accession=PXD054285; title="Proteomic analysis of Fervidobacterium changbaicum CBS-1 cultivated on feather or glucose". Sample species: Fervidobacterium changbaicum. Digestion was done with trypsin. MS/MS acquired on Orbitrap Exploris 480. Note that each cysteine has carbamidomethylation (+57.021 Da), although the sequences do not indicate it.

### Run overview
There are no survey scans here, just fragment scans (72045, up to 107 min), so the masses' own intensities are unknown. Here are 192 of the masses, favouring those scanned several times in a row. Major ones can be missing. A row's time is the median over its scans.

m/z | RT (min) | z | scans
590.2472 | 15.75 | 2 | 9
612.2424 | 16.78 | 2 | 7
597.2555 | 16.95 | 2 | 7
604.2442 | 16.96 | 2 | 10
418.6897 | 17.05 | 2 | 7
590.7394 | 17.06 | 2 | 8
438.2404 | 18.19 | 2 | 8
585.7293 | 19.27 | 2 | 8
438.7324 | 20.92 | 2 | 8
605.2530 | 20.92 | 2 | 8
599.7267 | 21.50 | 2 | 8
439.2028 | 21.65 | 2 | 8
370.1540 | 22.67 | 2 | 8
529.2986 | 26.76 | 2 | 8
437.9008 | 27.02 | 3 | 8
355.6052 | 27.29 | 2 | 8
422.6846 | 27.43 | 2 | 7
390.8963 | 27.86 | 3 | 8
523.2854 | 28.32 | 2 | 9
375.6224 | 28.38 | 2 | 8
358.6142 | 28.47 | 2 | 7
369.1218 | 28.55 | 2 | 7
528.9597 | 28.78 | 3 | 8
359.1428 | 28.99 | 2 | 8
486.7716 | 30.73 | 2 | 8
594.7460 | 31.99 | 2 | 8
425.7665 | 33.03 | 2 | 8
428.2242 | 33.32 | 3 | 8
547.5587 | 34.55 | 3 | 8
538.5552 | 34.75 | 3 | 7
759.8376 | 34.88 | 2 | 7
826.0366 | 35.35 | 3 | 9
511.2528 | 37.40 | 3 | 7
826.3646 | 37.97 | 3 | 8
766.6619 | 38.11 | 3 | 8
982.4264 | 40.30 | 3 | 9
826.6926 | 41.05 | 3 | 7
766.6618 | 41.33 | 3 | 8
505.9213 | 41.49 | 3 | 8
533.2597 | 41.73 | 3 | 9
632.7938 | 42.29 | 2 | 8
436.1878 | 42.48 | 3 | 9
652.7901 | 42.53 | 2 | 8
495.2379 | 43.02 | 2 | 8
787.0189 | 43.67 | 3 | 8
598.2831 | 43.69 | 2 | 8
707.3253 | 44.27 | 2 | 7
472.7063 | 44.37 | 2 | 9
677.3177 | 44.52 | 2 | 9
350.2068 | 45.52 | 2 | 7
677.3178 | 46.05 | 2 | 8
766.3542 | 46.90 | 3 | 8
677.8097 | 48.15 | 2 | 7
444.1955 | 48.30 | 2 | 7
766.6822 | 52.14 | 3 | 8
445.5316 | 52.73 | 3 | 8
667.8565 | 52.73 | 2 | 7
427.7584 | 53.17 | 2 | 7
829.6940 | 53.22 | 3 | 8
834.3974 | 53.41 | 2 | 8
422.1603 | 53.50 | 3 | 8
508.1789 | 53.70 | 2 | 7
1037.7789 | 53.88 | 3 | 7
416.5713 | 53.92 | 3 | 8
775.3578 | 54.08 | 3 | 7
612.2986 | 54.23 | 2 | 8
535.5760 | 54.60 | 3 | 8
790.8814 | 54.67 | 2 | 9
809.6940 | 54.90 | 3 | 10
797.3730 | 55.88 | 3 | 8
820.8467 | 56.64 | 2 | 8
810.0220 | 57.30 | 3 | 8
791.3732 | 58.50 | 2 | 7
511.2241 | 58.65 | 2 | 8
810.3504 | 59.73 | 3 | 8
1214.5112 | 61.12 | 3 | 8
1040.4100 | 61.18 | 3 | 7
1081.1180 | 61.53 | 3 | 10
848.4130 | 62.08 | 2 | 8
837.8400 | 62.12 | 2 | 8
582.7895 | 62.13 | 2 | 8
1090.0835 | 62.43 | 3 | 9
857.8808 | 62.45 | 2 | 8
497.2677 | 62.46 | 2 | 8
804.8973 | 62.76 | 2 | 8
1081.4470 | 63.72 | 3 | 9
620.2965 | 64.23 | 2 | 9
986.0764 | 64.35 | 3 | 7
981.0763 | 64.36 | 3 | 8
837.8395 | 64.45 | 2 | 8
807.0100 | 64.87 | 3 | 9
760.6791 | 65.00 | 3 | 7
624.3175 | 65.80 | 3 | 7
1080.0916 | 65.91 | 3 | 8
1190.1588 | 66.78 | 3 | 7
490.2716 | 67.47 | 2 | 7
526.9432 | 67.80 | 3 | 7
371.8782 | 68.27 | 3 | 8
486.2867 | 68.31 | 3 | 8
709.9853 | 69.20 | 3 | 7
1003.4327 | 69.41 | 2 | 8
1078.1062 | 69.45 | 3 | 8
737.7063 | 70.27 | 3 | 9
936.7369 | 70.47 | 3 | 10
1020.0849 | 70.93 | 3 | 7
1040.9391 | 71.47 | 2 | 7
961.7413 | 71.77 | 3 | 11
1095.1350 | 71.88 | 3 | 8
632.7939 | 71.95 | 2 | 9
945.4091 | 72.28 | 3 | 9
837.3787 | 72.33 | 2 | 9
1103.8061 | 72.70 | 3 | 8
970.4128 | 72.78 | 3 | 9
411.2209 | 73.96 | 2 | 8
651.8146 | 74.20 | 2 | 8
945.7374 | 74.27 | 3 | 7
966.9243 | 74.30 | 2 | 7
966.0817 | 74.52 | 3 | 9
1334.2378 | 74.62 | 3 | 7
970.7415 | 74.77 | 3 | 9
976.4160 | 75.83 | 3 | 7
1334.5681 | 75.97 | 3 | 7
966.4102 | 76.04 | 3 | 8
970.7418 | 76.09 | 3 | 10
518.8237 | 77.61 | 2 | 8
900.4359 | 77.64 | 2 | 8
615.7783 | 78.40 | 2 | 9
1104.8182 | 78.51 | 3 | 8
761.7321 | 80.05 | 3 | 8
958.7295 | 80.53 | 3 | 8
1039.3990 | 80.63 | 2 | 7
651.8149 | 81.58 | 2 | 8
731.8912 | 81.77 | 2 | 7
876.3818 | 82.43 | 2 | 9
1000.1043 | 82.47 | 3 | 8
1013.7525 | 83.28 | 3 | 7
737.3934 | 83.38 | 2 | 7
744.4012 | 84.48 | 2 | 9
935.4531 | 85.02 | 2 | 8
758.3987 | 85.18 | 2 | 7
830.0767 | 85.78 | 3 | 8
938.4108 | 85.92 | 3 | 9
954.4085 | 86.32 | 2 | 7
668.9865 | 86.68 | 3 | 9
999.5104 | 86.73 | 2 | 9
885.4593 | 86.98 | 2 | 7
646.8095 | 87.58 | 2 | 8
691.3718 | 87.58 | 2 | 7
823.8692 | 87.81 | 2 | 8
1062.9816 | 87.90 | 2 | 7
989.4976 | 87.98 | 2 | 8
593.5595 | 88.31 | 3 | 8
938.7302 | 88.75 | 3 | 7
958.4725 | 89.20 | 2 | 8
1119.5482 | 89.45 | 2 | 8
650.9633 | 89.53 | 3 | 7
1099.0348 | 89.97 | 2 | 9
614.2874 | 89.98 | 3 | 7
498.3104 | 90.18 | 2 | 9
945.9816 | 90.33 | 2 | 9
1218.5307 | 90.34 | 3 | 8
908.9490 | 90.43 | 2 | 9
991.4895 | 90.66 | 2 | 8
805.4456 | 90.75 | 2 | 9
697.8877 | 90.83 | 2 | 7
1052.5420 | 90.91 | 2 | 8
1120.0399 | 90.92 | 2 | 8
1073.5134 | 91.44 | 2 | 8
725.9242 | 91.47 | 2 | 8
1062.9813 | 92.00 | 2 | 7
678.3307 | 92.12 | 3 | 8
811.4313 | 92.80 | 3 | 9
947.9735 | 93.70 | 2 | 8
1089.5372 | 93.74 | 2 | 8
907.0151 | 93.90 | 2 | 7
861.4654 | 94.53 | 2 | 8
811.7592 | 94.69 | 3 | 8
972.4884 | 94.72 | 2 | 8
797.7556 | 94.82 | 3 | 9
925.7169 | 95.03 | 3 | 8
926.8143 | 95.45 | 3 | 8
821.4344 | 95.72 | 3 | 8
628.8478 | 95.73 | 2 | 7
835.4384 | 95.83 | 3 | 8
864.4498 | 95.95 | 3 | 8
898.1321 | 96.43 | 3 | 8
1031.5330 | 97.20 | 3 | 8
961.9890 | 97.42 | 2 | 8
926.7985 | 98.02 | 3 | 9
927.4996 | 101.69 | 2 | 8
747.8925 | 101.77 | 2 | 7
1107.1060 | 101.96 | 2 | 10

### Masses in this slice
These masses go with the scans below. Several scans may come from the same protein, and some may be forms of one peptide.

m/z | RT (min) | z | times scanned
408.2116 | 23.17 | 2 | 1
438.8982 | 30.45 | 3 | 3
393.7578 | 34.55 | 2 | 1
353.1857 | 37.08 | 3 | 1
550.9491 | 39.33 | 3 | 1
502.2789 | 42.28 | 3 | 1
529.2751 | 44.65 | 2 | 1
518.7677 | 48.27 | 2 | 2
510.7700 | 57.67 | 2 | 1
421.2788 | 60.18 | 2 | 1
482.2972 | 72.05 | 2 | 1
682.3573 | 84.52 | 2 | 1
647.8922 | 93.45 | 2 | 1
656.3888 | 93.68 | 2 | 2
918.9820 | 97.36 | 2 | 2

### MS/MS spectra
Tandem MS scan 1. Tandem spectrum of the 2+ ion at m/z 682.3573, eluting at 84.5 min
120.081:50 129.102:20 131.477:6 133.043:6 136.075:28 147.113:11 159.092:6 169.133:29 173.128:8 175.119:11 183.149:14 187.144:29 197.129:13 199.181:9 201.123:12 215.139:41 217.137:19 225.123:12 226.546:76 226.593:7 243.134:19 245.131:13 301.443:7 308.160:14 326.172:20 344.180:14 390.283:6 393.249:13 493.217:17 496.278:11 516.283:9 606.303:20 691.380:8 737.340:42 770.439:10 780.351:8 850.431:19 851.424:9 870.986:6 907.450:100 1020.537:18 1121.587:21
Interpreted peaks:
- y1 +R, 175.119
- y4 +ACS, 493.217
- y5 +I, 606.303
- y6 +M, 737.340
- y7 +L, 850.431
- y8 +G, 907.450
- y9 +I, 1020.537
- y10 +T, 1121.587
- b2 +EL, 243.134
- b3 +T, 344.180
- b2-H2O, 225.123
- b3-H2O, 326.172
- b5-H2O, 496.278
- a2, 215.139
- int. LM-CO, 217.137
- int. LM, 245.131
- immonium C(cam), 133.043
What it could be: {"ELTIGLMIACSR": "99%"}

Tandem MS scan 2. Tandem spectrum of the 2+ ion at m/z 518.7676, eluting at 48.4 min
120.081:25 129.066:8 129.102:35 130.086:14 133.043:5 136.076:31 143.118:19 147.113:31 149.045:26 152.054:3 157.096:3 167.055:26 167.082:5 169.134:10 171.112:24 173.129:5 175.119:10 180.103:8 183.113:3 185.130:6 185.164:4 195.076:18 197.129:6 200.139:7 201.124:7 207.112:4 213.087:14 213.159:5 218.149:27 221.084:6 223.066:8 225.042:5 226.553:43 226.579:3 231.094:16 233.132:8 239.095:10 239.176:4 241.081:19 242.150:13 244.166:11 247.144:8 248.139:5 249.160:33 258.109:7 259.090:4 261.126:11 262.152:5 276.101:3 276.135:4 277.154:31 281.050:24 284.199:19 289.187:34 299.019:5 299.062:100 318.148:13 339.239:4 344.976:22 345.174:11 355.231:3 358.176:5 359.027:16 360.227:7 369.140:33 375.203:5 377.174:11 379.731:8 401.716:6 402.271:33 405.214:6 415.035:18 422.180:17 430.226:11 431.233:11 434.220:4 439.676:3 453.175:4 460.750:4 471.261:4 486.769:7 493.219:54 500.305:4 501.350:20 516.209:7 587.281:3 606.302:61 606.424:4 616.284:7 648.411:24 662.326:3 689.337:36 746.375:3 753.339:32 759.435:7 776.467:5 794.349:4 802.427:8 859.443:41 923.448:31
Against scan 1, the neutral mass is about 327.18 Da lighter. Recurring here: scan 1's y1, y4 and y5.
Interpreted peaks:
- y1 +R, 175.119
- y2 +S, 262.152
- y3 +C, 422.180
- y4 +A, 493.219
- y5 +I, 606.302
- y6 +M(+15.99), 753.339
- y6(2+), 377.174
- y8 +GL, 923.448
- b2 +IG, 171.112
- b3 +L, 284.199
- b4 +M(+15.99), 431.233
- y6-CH4SO, 689.337
- y6-CH4SO(2+), 345.174
- y7-CH4SO, 802.427
- y8-CH4SO, 859.443
- a2, 143.118
- precursor-CH4SO(2+), 486.769
- int. GLM(+15.99), 318.148
- immonium C(cam), 133.043
What it could be: {"IGLM(+15.99)IACSR": "99%"}

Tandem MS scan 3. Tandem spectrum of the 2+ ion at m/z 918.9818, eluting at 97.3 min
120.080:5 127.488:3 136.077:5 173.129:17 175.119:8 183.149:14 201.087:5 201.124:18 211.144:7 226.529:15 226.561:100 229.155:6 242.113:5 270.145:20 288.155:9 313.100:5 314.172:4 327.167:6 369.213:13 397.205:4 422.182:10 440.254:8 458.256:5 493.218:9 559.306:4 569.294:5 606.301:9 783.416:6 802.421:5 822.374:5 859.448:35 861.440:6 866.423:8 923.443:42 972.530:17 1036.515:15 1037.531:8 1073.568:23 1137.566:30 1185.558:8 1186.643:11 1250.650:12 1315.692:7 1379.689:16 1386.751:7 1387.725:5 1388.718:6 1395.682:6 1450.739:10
Against scan 2, this peptide measures about 800.43 Da heavier. The peaks in common include that scan's y1, y3, y4, y5 and y8.
Interpreted peaks:
- y1 +R, 175.119
- y3 +CS, 422.182
- y4 +A, 493.218
- y5 +I, 606.301
- y7 +LM(+15.99), 866.423
- y8 +G, 923.443
- y9 +I, 1036.515
- y10 +T, 1137.566
- y10(2+), 569.294
- y11 +L, 1250.650
- y12 +E, 1379.689
- y13 +A, 1450.739
- b2 +SI, 201.124
- b3 +S, 288.155
- b5 +VA, 458.256
- y7-CH4SO, 802.421
- y8-CH4SO, 859.448
- y9-CH4SO, 972.530
- y10-CH4SO, 1073.568
- b3-H2O, 270.145
- b4-H2O, 369.213
- b5-H2O, 440.254
- b8-H2O, 783.416
- a2, 173.129
- int. AE, 201.087
- int. AEL, 314.172
What it could be: {"SISVAELTIGLM(+15.99)IACSR": "99%"}

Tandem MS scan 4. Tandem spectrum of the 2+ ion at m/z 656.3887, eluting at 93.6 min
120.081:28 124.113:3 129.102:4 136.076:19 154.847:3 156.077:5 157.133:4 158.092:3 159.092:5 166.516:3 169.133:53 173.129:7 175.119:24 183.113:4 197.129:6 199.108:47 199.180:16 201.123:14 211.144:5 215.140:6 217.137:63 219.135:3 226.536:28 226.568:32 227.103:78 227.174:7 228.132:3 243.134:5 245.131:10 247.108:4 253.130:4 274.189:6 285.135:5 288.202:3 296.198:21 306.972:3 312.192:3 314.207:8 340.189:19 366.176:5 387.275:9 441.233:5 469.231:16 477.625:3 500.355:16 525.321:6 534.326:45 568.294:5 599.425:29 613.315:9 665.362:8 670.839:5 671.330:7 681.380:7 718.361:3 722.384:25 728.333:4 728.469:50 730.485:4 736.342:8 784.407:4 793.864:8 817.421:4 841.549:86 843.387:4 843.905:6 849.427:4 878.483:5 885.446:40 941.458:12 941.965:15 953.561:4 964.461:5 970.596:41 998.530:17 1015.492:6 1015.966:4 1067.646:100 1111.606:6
Interpreted peaks:
- y1 +R, 175.119
- y2 +V, 274.189
- y3 +I, 387.275
- y4 +L, 500.355
- y5 +V, 599.425
- y6 +E, 728.469
- y7 +I, 841.549
- y8 +E, 970.596
- y9 +P, 1067.646
- y9(2+), 534.326
- b2 +IM, 245.131
- y1-NH3, 158.092
- y8-NH3, 953.561
- y9-H2O(2+), 525.321
- a2, 217.137
- int. PE-CO, 199.108
- int. LI-CO, 199.180
- int. EI-CO, 215.140
- int. PE, 227.103
- int. LI, 227.174
- int. EI, 243.134
- int. PEI, 340.189
- int. PEIE, 469.231
- int. PEIEV, 568.294
- int. PEIEVL, 681.380
What it could be: {"IMPEIEVLIVR": "99%"}

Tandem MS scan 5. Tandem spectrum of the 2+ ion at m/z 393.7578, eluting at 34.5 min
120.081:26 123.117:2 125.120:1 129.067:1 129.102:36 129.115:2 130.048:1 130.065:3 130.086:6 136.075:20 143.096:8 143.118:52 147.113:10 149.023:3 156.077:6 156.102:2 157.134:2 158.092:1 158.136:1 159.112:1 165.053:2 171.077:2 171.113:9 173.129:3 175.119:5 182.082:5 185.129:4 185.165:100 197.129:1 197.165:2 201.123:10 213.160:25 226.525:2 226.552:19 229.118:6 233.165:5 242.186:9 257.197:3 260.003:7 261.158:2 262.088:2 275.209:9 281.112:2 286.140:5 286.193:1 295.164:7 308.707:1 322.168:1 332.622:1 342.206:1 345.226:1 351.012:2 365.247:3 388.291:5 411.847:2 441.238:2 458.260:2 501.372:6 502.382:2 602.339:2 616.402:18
Interpreted peaks:
- y1 +K, 147.113
- y2 +K, 275.209
- y3 +L, 388.291
- y4 +L, 501.372
- y5 +D, 616.402
- y5(2+), 308.707
- y6(2+) +L, 365.247
- b2 +GL, 171.113
- b3 +D, 286.140
- y1-H2O, 129.102
- y1-NH3, 130.086
- y2-H2O, 257.197
- a2, 143.118
What it could be: {"GLDLLKK": "99%"}

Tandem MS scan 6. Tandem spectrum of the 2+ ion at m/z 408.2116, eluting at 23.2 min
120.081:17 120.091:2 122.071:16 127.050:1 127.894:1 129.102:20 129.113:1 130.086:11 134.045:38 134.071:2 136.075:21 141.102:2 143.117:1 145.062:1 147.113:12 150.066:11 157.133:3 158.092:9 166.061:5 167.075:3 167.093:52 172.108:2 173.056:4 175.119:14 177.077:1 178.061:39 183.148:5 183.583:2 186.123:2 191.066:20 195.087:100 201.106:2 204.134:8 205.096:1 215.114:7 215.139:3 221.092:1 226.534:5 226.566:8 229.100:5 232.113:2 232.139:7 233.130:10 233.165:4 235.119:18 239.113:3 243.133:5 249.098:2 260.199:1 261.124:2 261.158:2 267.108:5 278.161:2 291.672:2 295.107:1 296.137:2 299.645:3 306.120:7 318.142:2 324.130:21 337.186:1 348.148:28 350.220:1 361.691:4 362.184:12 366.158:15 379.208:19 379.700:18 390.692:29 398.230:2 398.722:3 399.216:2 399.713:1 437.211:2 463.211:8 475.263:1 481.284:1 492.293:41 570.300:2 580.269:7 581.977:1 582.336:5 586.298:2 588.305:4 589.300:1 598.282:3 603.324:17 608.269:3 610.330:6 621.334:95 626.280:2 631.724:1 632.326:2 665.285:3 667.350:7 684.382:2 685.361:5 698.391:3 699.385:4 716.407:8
Interpreted peaks:
- y1 +R, 175.119
- y2 +G, 232.139
- y3 +F, 379.208
- y4 +L, 492.293
- y5 +E, 621.334
- y6(2+) +H, 379.700
- b2 +GH, 195.087
- b3 +E, 324.130
- b4 +L, 437.211
- y1-NH3, 158.092
- y2-NH3, 215.114
- y3-NH3, 362.184
- y4-NH3, 475.263
- y5-H2O, 603.324
- b2-H2O, 177.077
- b3-H2O, 306.120
- a2, 167.093
- a3, 296.137
- int. FG, 205.096
- int. EL-CO, 215.139
- int. LF-CO, 233.165
- int. HE-CO, 239.113
- int. EL, 243.133
- int. HE-H2O, 249.098
- int. LF, 261.158
- int. HE, 267.108
- immonium F, 120.081
- immonium R, 129.113
What it could be: {"GHELFGR": "99%"}

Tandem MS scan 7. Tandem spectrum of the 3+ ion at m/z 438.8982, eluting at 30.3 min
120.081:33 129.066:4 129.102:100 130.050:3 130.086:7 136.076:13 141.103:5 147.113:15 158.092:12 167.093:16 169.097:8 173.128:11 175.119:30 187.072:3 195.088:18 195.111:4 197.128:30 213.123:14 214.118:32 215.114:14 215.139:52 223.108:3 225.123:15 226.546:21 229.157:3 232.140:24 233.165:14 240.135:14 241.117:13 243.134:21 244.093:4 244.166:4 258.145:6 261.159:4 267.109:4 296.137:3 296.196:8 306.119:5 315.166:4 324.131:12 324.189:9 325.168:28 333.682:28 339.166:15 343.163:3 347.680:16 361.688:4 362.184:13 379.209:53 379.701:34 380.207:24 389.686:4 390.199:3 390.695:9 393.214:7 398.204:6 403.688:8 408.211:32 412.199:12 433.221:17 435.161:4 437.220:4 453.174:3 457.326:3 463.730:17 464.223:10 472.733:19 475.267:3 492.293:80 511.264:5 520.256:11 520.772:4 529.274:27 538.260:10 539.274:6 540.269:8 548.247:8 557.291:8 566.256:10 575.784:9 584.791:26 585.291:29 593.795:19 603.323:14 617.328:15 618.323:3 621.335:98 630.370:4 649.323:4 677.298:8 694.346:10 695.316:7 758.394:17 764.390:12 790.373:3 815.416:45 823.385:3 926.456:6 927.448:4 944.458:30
Compared with scan 6, this peptide measures about 499.26 Da heavier. Recurring here: scan 6's y1, y2, y3, y4, y5 and y6(2+). Shifted by that mass: that scan's b2 to 694.346 (b6 here).
Interpreted peaks:
- y1 +R, 175.119
- y2 +G, 232.140
- y3 +F, 379.209
- y4 +L, 492.293
- y5 +E, 621.335
- y6 +H, 758.394
- y6(2+), 379.701
- y7 +G, 815.416
- y7(2+), 408.211
- y8 +E, 944.458
- y8(2+), 472.733
- y9(2+) +L, 529.274
- y10(2+) +E, 593.795
- b2 +KE, 258.145
- b5 +LEG, 557.291
- b6 +H, 694.346
- b6(2+), 347.680
- b7(2+) +E, 412.199
- y1-NH3, 158.092
- y2-NH3, 215.114
- y3-NH3, 362.184
- y4-NH3, 475.267
- y5-H2O, 603.323
- y8-H2O, 926.456
- y8-H2O(2+), 463.730
- y8-NH3(2+), 464.223
- y10-H2O(2+), 584.791
- b2-H2O, 240.135
- b2-NH3, 241.117
- b5-NH3, 540.269
- b6-NH3(2+), 339.166
- b7-NH3(2+), 403.688
- precursor-NH3(3+), 433.221
- int. GH-CO, 167.093
- int. EG, 187.072
- int. GH, 195.088
- int. EL-CO, 215.139
- int. EL-H2O, 225.123
- int. LF-CO, 233.165
- int. EL, 243.134
- int. LF, 261.159
- int. HE, 267.109
- int. EGH-H2O, 306.119
- int. EGH, 324.131
- int. ELF, 390.199
- int. EGHE, 453.174
- immonium F, 120.081
- y10-H2O(2+)+i, 585.291
What it could be: {"KELEGHELFGR": "99%"}

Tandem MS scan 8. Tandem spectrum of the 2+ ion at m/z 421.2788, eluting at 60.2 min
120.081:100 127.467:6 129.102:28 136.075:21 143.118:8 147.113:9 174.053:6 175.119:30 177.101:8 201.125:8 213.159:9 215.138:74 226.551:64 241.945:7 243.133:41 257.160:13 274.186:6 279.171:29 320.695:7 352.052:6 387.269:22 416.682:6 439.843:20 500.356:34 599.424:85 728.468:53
Against scan 4, this peptide measures about 470.22 Da lighter. The peaks in common include that scan's y1, y2, y3, y4, y5 and y6.
Interpreted peaks:
- y1 +R, 175.119
- y2 +V, 274.186
- y3 +I, 387.269
- y4 +L, 500.356
- y5 +V, 599.424
- y6 +E, 728.468
- b2 +IE, 243.133
- y2-NH3, 257.160
- a2, 215.138
- int. VL, 213.159
What it could be: {"IEVLIVR": "99%"}

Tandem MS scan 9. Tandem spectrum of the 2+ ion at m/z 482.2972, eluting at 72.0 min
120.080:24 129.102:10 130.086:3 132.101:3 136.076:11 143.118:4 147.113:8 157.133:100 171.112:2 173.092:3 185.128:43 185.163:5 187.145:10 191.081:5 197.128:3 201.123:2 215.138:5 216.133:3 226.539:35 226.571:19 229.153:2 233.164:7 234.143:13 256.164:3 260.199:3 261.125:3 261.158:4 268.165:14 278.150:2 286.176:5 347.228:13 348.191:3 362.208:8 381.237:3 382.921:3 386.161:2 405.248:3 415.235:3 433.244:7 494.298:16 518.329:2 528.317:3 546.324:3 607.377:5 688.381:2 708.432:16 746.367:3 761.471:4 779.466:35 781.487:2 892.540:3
Interpreted peaks:
- y1 +K, 147.113
- y2 +S, 234.143
- y3 +L, 347.228
- y4 +F, 494.298
- y5 +I, 607.377
- y6 +T, 708.432
- y7 +A, 779.466
- y8 +L, 892.540
- b2 +AL, 185.128
- b3 +A, 256.164
- y1-H2O, 129.102
- y1-NH3, 130.086
- y2-H2O, 216.133
- y7-H2O(2+), 381.237
- a2, 157.133
- int. AT, 173.092
- int. TI-CO, 187.145
- int. TI-H2O, 197.128
- int. LS, 201.123
- int. TI, 215.138
- int. IF-CO, 233.164
- int. IF, 261.158
- int. LAT-H2O, 268.165
- int. LAT, 286.176
- int. FLS, 348.191
- int. TIF, 362.208
- int. ATIF, 433.244
- immonium F, 120.080
What it could be: {"ALATIFLSK": "99%"}

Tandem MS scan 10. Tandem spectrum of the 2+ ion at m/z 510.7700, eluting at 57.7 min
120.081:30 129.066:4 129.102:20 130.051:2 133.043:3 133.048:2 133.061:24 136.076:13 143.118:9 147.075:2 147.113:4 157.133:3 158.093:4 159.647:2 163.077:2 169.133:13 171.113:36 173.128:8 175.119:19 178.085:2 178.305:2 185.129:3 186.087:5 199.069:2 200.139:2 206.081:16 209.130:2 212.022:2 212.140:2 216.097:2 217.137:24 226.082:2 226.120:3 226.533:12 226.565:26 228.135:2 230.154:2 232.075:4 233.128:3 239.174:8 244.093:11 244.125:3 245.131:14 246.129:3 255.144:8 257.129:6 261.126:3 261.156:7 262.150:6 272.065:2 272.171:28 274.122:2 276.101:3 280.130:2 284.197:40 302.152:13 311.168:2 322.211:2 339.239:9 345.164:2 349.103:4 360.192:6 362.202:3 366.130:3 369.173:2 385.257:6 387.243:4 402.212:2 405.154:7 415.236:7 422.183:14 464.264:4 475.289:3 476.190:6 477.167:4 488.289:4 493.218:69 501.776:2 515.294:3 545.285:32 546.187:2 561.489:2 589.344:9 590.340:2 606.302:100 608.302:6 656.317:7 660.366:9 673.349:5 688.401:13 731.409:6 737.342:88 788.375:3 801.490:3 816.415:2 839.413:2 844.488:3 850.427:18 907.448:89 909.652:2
Against scan 2, the neutral mass is about 16.00 Da lighter. Recurring here: scan 2's b2, b3, y1, y2, y3, y4 and y5. Shifted by that mass, divided by the ion's charge: that scan's b4 to 415.236, y6 to 737.342, y6(2+) to 369.173, y8 to 907.448.
Interpreted peaks:
- y1 +R, 175.119
- y2 +S, 262.150
- y3 +C, 422.183
- y4 +A, 493.218
- y5 +I, 606.302
- y6 +M, 737.342
- y6(2+), 369.173
- y7 +L, 850.427
- y8 +G, 907.448
- b2 +IG, 171.113
- b3 +L, 284.197
- b4 +M, 415.236
- y1-NH3, 158.093
- y3-NH3, 405.154
- y4-NH3, 476.190
- a2, 143.118
- a4, 387.243
- int. IA-CO, 157.133
- int. IA, 185.129
- int. LM-CO, 217.137
- int. AC, 232.075
- int. LM, 245.131
- int. GLM, 302.152
- immonium C(cam), 133.043
What it could be: {"IGLMIACSR": "99%"}

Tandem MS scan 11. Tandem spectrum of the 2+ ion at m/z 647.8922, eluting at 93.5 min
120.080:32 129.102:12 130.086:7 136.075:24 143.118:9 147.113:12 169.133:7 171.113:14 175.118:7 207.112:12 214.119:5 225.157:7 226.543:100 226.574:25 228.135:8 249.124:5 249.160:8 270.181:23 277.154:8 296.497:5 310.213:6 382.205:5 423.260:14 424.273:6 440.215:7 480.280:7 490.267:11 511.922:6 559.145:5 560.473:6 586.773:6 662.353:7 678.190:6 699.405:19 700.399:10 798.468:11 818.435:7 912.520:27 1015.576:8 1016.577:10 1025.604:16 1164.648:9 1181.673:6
Interpreted peaks:
- y1 +K, 147.113
- y3 +YI, 423.260
- y5 +YI, 699.405
- y6 +V, 798.468
- y7 +N, 912.520
- y8 +L, 1025.604
- b2 +LG, 171.113
- b3 +V, 270.181
- y1-H2O, 129.102
- y1-NH3, 130.086
- b5-NH3, 480.280
- a2, 143.118
- int. YIY, 440.215
- int. LNVY, 490.267
- immonium Y, 136.075
What it could be: {"LGVLNVYIYIK": "99%"}

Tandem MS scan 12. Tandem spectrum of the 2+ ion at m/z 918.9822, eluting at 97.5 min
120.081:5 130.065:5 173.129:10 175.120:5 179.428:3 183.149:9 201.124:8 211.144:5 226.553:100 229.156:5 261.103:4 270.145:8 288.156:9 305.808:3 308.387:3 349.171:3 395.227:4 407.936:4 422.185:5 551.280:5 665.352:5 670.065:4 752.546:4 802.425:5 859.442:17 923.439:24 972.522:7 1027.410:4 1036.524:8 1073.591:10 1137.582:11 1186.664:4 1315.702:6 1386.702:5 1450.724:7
The same precursor as scan 3 and at about the same time. The peaks in common include that scan's b2, b3, y1, y3, y8, y9, y10 and y13.
Interpreted peaks:
- y1 +R, 175.120
- y3 +CS, 422.185
- y8, 923.439
- y9 +I, 1036.524
- y10 +T, 1137.582
- y13 +AEL, 1450.724
- b2 +SI, 201.124
- b3 +S, 288.156
- y7-CH4SO, 802.425
- y8-CH4SO, 859.442
- y11-CH4SO, 1186.664
- y12-CH4SO, 1315.702
- b3-H2O, 270.145
- a2, 173.129
What it could be: {"SISVAELTIGLM(+15.99)IACSR": "99%"}

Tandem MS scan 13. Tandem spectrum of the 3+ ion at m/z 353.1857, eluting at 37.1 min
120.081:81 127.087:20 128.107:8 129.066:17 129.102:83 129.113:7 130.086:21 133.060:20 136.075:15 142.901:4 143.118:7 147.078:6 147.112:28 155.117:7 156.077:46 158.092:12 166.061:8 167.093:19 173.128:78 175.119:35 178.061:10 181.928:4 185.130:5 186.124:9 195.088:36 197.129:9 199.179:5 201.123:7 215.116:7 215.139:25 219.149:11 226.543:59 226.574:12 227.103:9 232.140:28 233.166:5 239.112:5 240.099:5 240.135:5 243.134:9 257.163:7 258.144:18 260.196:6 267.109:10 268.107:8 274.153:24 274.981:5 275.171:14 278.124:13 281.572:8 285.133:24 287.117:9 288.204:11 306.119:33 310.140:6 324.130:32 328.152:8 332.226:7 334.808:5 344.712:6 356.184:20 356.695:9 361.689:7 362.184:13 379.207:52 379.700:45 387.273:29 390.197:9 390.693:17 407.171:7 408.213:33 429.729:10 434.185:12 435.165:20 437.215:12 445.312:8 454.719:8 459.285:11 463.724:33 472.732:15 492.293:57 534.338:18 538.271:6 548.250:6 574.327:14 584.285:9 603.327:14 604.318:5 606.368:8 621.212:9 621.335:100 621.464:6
Relative to scan 6, this peptide measures about 242.13 Da heavier. Shared peaks include that scan's y1, y2, y3, y4, y5 and y6(2+). Shifted by that mass: that scan's b2 to 437.215 (b4 here).
Interpreted peaks:
- y1 +R, 175.119
- y2 +G, 232.140
- y3 +F, 379.207
- y4 +L, 492.293
- y5 +E, 621.335
- y6(2+) +H, 379.700
- y7(2+) +G, 408.213
- y8(2+) +E, 472.732
- b2 +LE, 243.134
- b4 +GH, 437.215
- y1-NH3, 158.092
- y2-NH3, 215.116
- y3-NH3, 362.184
- y5-H2O, 603.327
- y8-H2O(2+), 463.724
- b5-H2O, 548.250
- a2, 215.139
- int. EGH-H2O, 306.119
- int. EGH, 324.130
- immonium F, 120.081
- immonium R, 129.113
What it could be: {"LEGHELFGR": "99%"}

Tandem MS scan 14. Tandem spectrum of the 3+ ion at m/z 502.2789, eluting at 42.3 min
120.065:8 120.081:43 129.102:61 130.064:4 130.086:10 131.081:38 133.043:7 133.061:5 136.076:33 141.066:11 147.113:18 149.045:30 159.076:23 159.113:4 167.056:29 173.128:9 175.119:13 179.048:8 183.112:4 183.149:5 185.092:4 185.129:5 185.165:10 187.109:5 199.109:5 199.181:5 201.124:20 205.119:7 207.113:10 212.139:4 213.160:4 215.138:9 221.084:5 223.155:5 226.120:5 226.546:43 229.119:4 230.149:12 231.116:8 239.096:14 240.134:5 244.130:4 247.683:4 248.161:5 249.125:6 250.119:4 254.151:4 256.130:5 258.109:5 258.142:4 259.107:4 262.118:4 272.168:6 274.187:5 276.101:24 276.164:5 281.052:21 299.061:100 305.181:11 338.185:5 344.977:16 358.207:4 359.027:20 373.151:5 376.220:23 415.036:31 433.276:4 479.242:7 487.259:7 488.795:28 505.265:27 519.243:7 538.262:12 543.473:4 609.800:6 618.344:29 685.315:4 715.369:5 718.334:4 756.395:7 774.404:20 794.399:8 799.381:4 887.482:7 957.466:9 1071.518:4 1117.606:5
Interpreted peaks:
- y1 +K, 147.113
- y2 +T, 248.161
- y3 +G, 305.181
- y4 +A, 376.220
- y5 +E, 505.265
- y6 +I, 618.344
- y11, 1117.606
- b2 +SA, 159.076
- b8, 774.404
- b9 +I, 887.482
- y1-H2O, 129.102
- y1-NH3, 130.086
- y2-H2O, 230.149
- y4-H2O, 358.207
- y5-H2O(2+), 244.130
- b2-H2O, 141.066
- b8-H2O, 756.395
- a2, 131.081
- int. EAG, 258.109
What it could be: {"SATKVTADIIEAGTK": "99%"}

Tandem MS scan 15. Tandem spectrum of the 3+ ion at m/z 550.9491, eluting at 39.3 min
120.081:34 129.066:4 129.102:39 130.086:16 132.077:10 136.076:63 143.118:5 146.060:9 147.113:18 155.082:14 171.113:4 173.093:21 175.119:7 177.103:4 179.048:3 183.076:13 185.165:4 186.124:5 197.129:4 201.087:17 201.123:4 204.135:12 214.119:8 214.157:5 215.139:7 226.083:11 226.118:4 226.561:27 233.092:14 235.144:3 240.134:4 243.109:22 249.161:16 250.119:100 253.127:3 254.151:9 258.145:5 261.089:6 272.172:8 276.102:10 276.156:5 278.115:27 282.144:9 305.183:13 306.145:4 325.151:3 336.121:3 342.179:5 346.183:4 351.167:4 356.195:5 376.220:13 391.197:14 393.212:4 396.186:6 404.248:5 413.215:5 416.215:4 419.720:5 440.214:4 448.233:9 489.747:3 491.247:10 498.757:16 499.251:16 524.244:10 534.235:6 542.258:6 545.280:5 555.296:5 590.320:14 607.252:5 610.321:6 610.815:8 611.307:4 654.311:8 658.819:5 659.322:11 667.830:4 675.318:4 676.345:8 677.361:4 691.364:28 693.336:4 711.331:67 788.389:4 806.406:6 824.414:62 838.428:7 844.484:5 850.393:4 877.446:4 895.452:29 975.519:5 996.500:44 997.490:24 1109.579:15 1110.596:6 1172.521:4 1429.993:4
Interpreted peaks:
- y1 +K, 147.113
- y2 +E, 276.156
- y3 +K, 404.248
- y5 +GE, 590.320
- y6 +T, 691.364
- y6(2+), 346.183
- y7 +F, 838.428
- y7(2+), 419.720
- y8 +G, 895.452
- y8(2+), 448.233
- y9 +T, 996.500
- y9(2+), 498.757
- y10 +I, 1109.579
- y10(2+), 555.296
- y12(2+) +NQ, 676.345
- b2 +EA, 201.087
- b5 +VNQ, 542.258
- y1-H2O, 129.102
- y1-NH3, 130.086
- y2-H2O, 258.145
- y8-H2O, 877.446
- y9-H2O(2+), 489.747
- y11-H2O(2+), 610.321
- y11-NH3(2+), 610.815
- y12-NH3(2+), 667.830
- b2-H2O, 183.076
- b3-H2O, 282.144
- b4-H2O, 396.186
- b5-H2O, 524.244
- a2, 173.093
- precursor-NH3(3+), 545.280
- int. TGF, 306.145
- int. VNQ, 342.179
- int. NQI, 356.195
- int. AVNQ, 413.215
- int. TGEK, 416.215
- immonium F, 120.081
What it could be: {"EAVNQITGFTGEKEK": "99%"}

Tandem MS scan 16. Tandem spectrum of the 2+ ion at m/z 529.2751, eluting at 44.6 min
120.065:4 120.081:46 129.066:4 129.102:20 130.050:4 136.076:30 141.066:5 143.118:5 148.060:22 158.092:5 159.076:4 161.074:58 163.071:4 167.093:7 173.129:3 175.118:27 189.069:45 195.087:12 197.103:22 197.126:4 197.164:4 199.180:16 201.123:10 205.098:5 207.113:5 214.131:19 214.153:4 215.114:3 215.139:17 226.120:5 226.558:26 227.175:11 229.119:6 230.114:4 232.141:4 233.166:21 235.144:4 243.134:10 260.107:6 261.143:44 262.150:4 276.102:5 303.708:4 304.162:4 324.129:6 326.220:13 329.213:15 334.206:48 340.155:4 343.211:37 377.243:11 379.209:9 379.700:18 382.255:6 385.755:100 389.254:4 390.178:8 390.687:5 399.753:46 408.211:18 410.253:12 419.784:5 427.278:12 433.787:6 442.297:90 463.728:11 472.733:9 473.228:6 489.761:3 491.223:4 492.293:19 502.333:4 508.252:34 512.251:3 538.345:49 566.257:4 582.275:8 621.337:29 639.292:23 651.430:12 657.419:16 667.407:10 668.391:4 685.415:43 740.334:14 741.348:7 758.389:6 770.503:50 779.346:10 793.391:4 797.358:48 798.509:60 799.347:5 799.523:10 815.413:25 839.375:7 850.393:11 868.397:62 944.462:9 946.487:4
Same neutral mass as scan 13, in a different charge state, but 8 min later. Recurring here: that scan's y1, y2, y3, y4, y5, y6(2+), y7(2+) and y8(2+).
Interpreted peaks:
- y1 +R, 175.118
- y2 +G, 232.141
- y3 +F, 379.209
- y4 +L, 492.293
- y5 +E, 621.337
- y6 +H, 758.389
- y6(2+), 379.700
- y7 +G, 815.413
- y7(2+), 408.211
- y8 +E, 944.462
- y8(2+), 472.733
- b2 +LE, 243.134
- b5 +GHE, 566.257
- y1-NH3, 158.092
- y2-H2O, 214.131
- y2-NH3, 215.114
- y8-H2O(2+), 463.728
- a2, 215.139
- immonium F, 120.081
What it could be: {"LEGHELFGR": "99%"}

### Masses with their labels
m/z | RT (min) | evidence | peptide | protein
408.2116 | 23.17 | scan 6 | GHELFGR | 3-phosphoglycerate dehydrogenase (A0ABX5QQ32)
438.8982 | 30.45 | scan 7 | KELEGHELFGR | 3-phosphoglycerate dehydrogenase (A0ABX5QQ32)
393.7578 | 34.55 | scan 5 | GLDLLKK | Flagellar protein FliL (A0ABX5QT37)
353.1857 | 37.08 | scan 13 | LEGHELFGR | 3-phosphoglycerate dehydrogenase (A0ABX5QQ32)
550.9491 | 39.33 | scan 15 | EAVNQITGFTGEKEK | Flagellar protein FliL (A0ABX5QT37)
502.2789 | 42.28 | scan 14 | SATKVTADIIEAGTK | 3-phosphoglycerate dehydrogenase (A0ABX5QQ32)
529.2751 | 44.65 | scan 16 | LEGHELFGR | 3-phosphoglycerate dehydrogenase (A0ABX5QQ32)
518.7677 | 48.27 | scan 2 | IGLM(+15.99)IACSR | 3-phosphoglycerate dehydrogenase (A0ABX5QQ32)
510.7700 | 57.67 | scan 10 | IGLMIACSR | 3-phosphoglycerate dehydrogenase (A0ABX5QQ32)
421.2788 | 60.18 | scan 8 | IEVLIVR | 3-phosphoglycerate dehydrogenase (A0ABX5QQ32)
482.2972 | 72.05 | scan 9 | ALATIFLSK | Flagellar protein FliL (A0ABX5QT37)
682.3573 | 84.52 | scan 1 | ELTIGLMIACSR | 3-phosphoglycerate dehydrogenase (A0ABX5QQ32)
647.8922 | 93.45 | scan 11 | LGVLNVYIYIK | Flagellar protein FliL (A0ABX5QT37)
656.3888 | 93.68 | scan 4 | IMPEIEVLIVR | 3-phosphoglycerate dehydrogenase (A0ABX5QQ32)
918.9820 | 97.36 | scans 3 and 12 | SISVAELTIGLM(+15.99)IACSR | 3-phosphoglycerate dehydrogenase (A0ABX5QQ32)

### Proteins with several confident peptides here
- Scans 1, 2, 3, 4, 6, 7, 8, 10, 12, 13, 14 and 16: 9 peptides of 3-phosphoglycerate dehydrogenase (CBS1_01055, A0ABX5QQ32). These scans cover residues 38-63, 97-113 and 130-140 of its 302 residues.
- Scans 5, 9, 11 and 15: 4 peptides of Flagellar protein FliL (CBS1_08160, A0ABX5QT37). These scans cover residues 114-122, 132-138 and 142-167 of its 173 residues.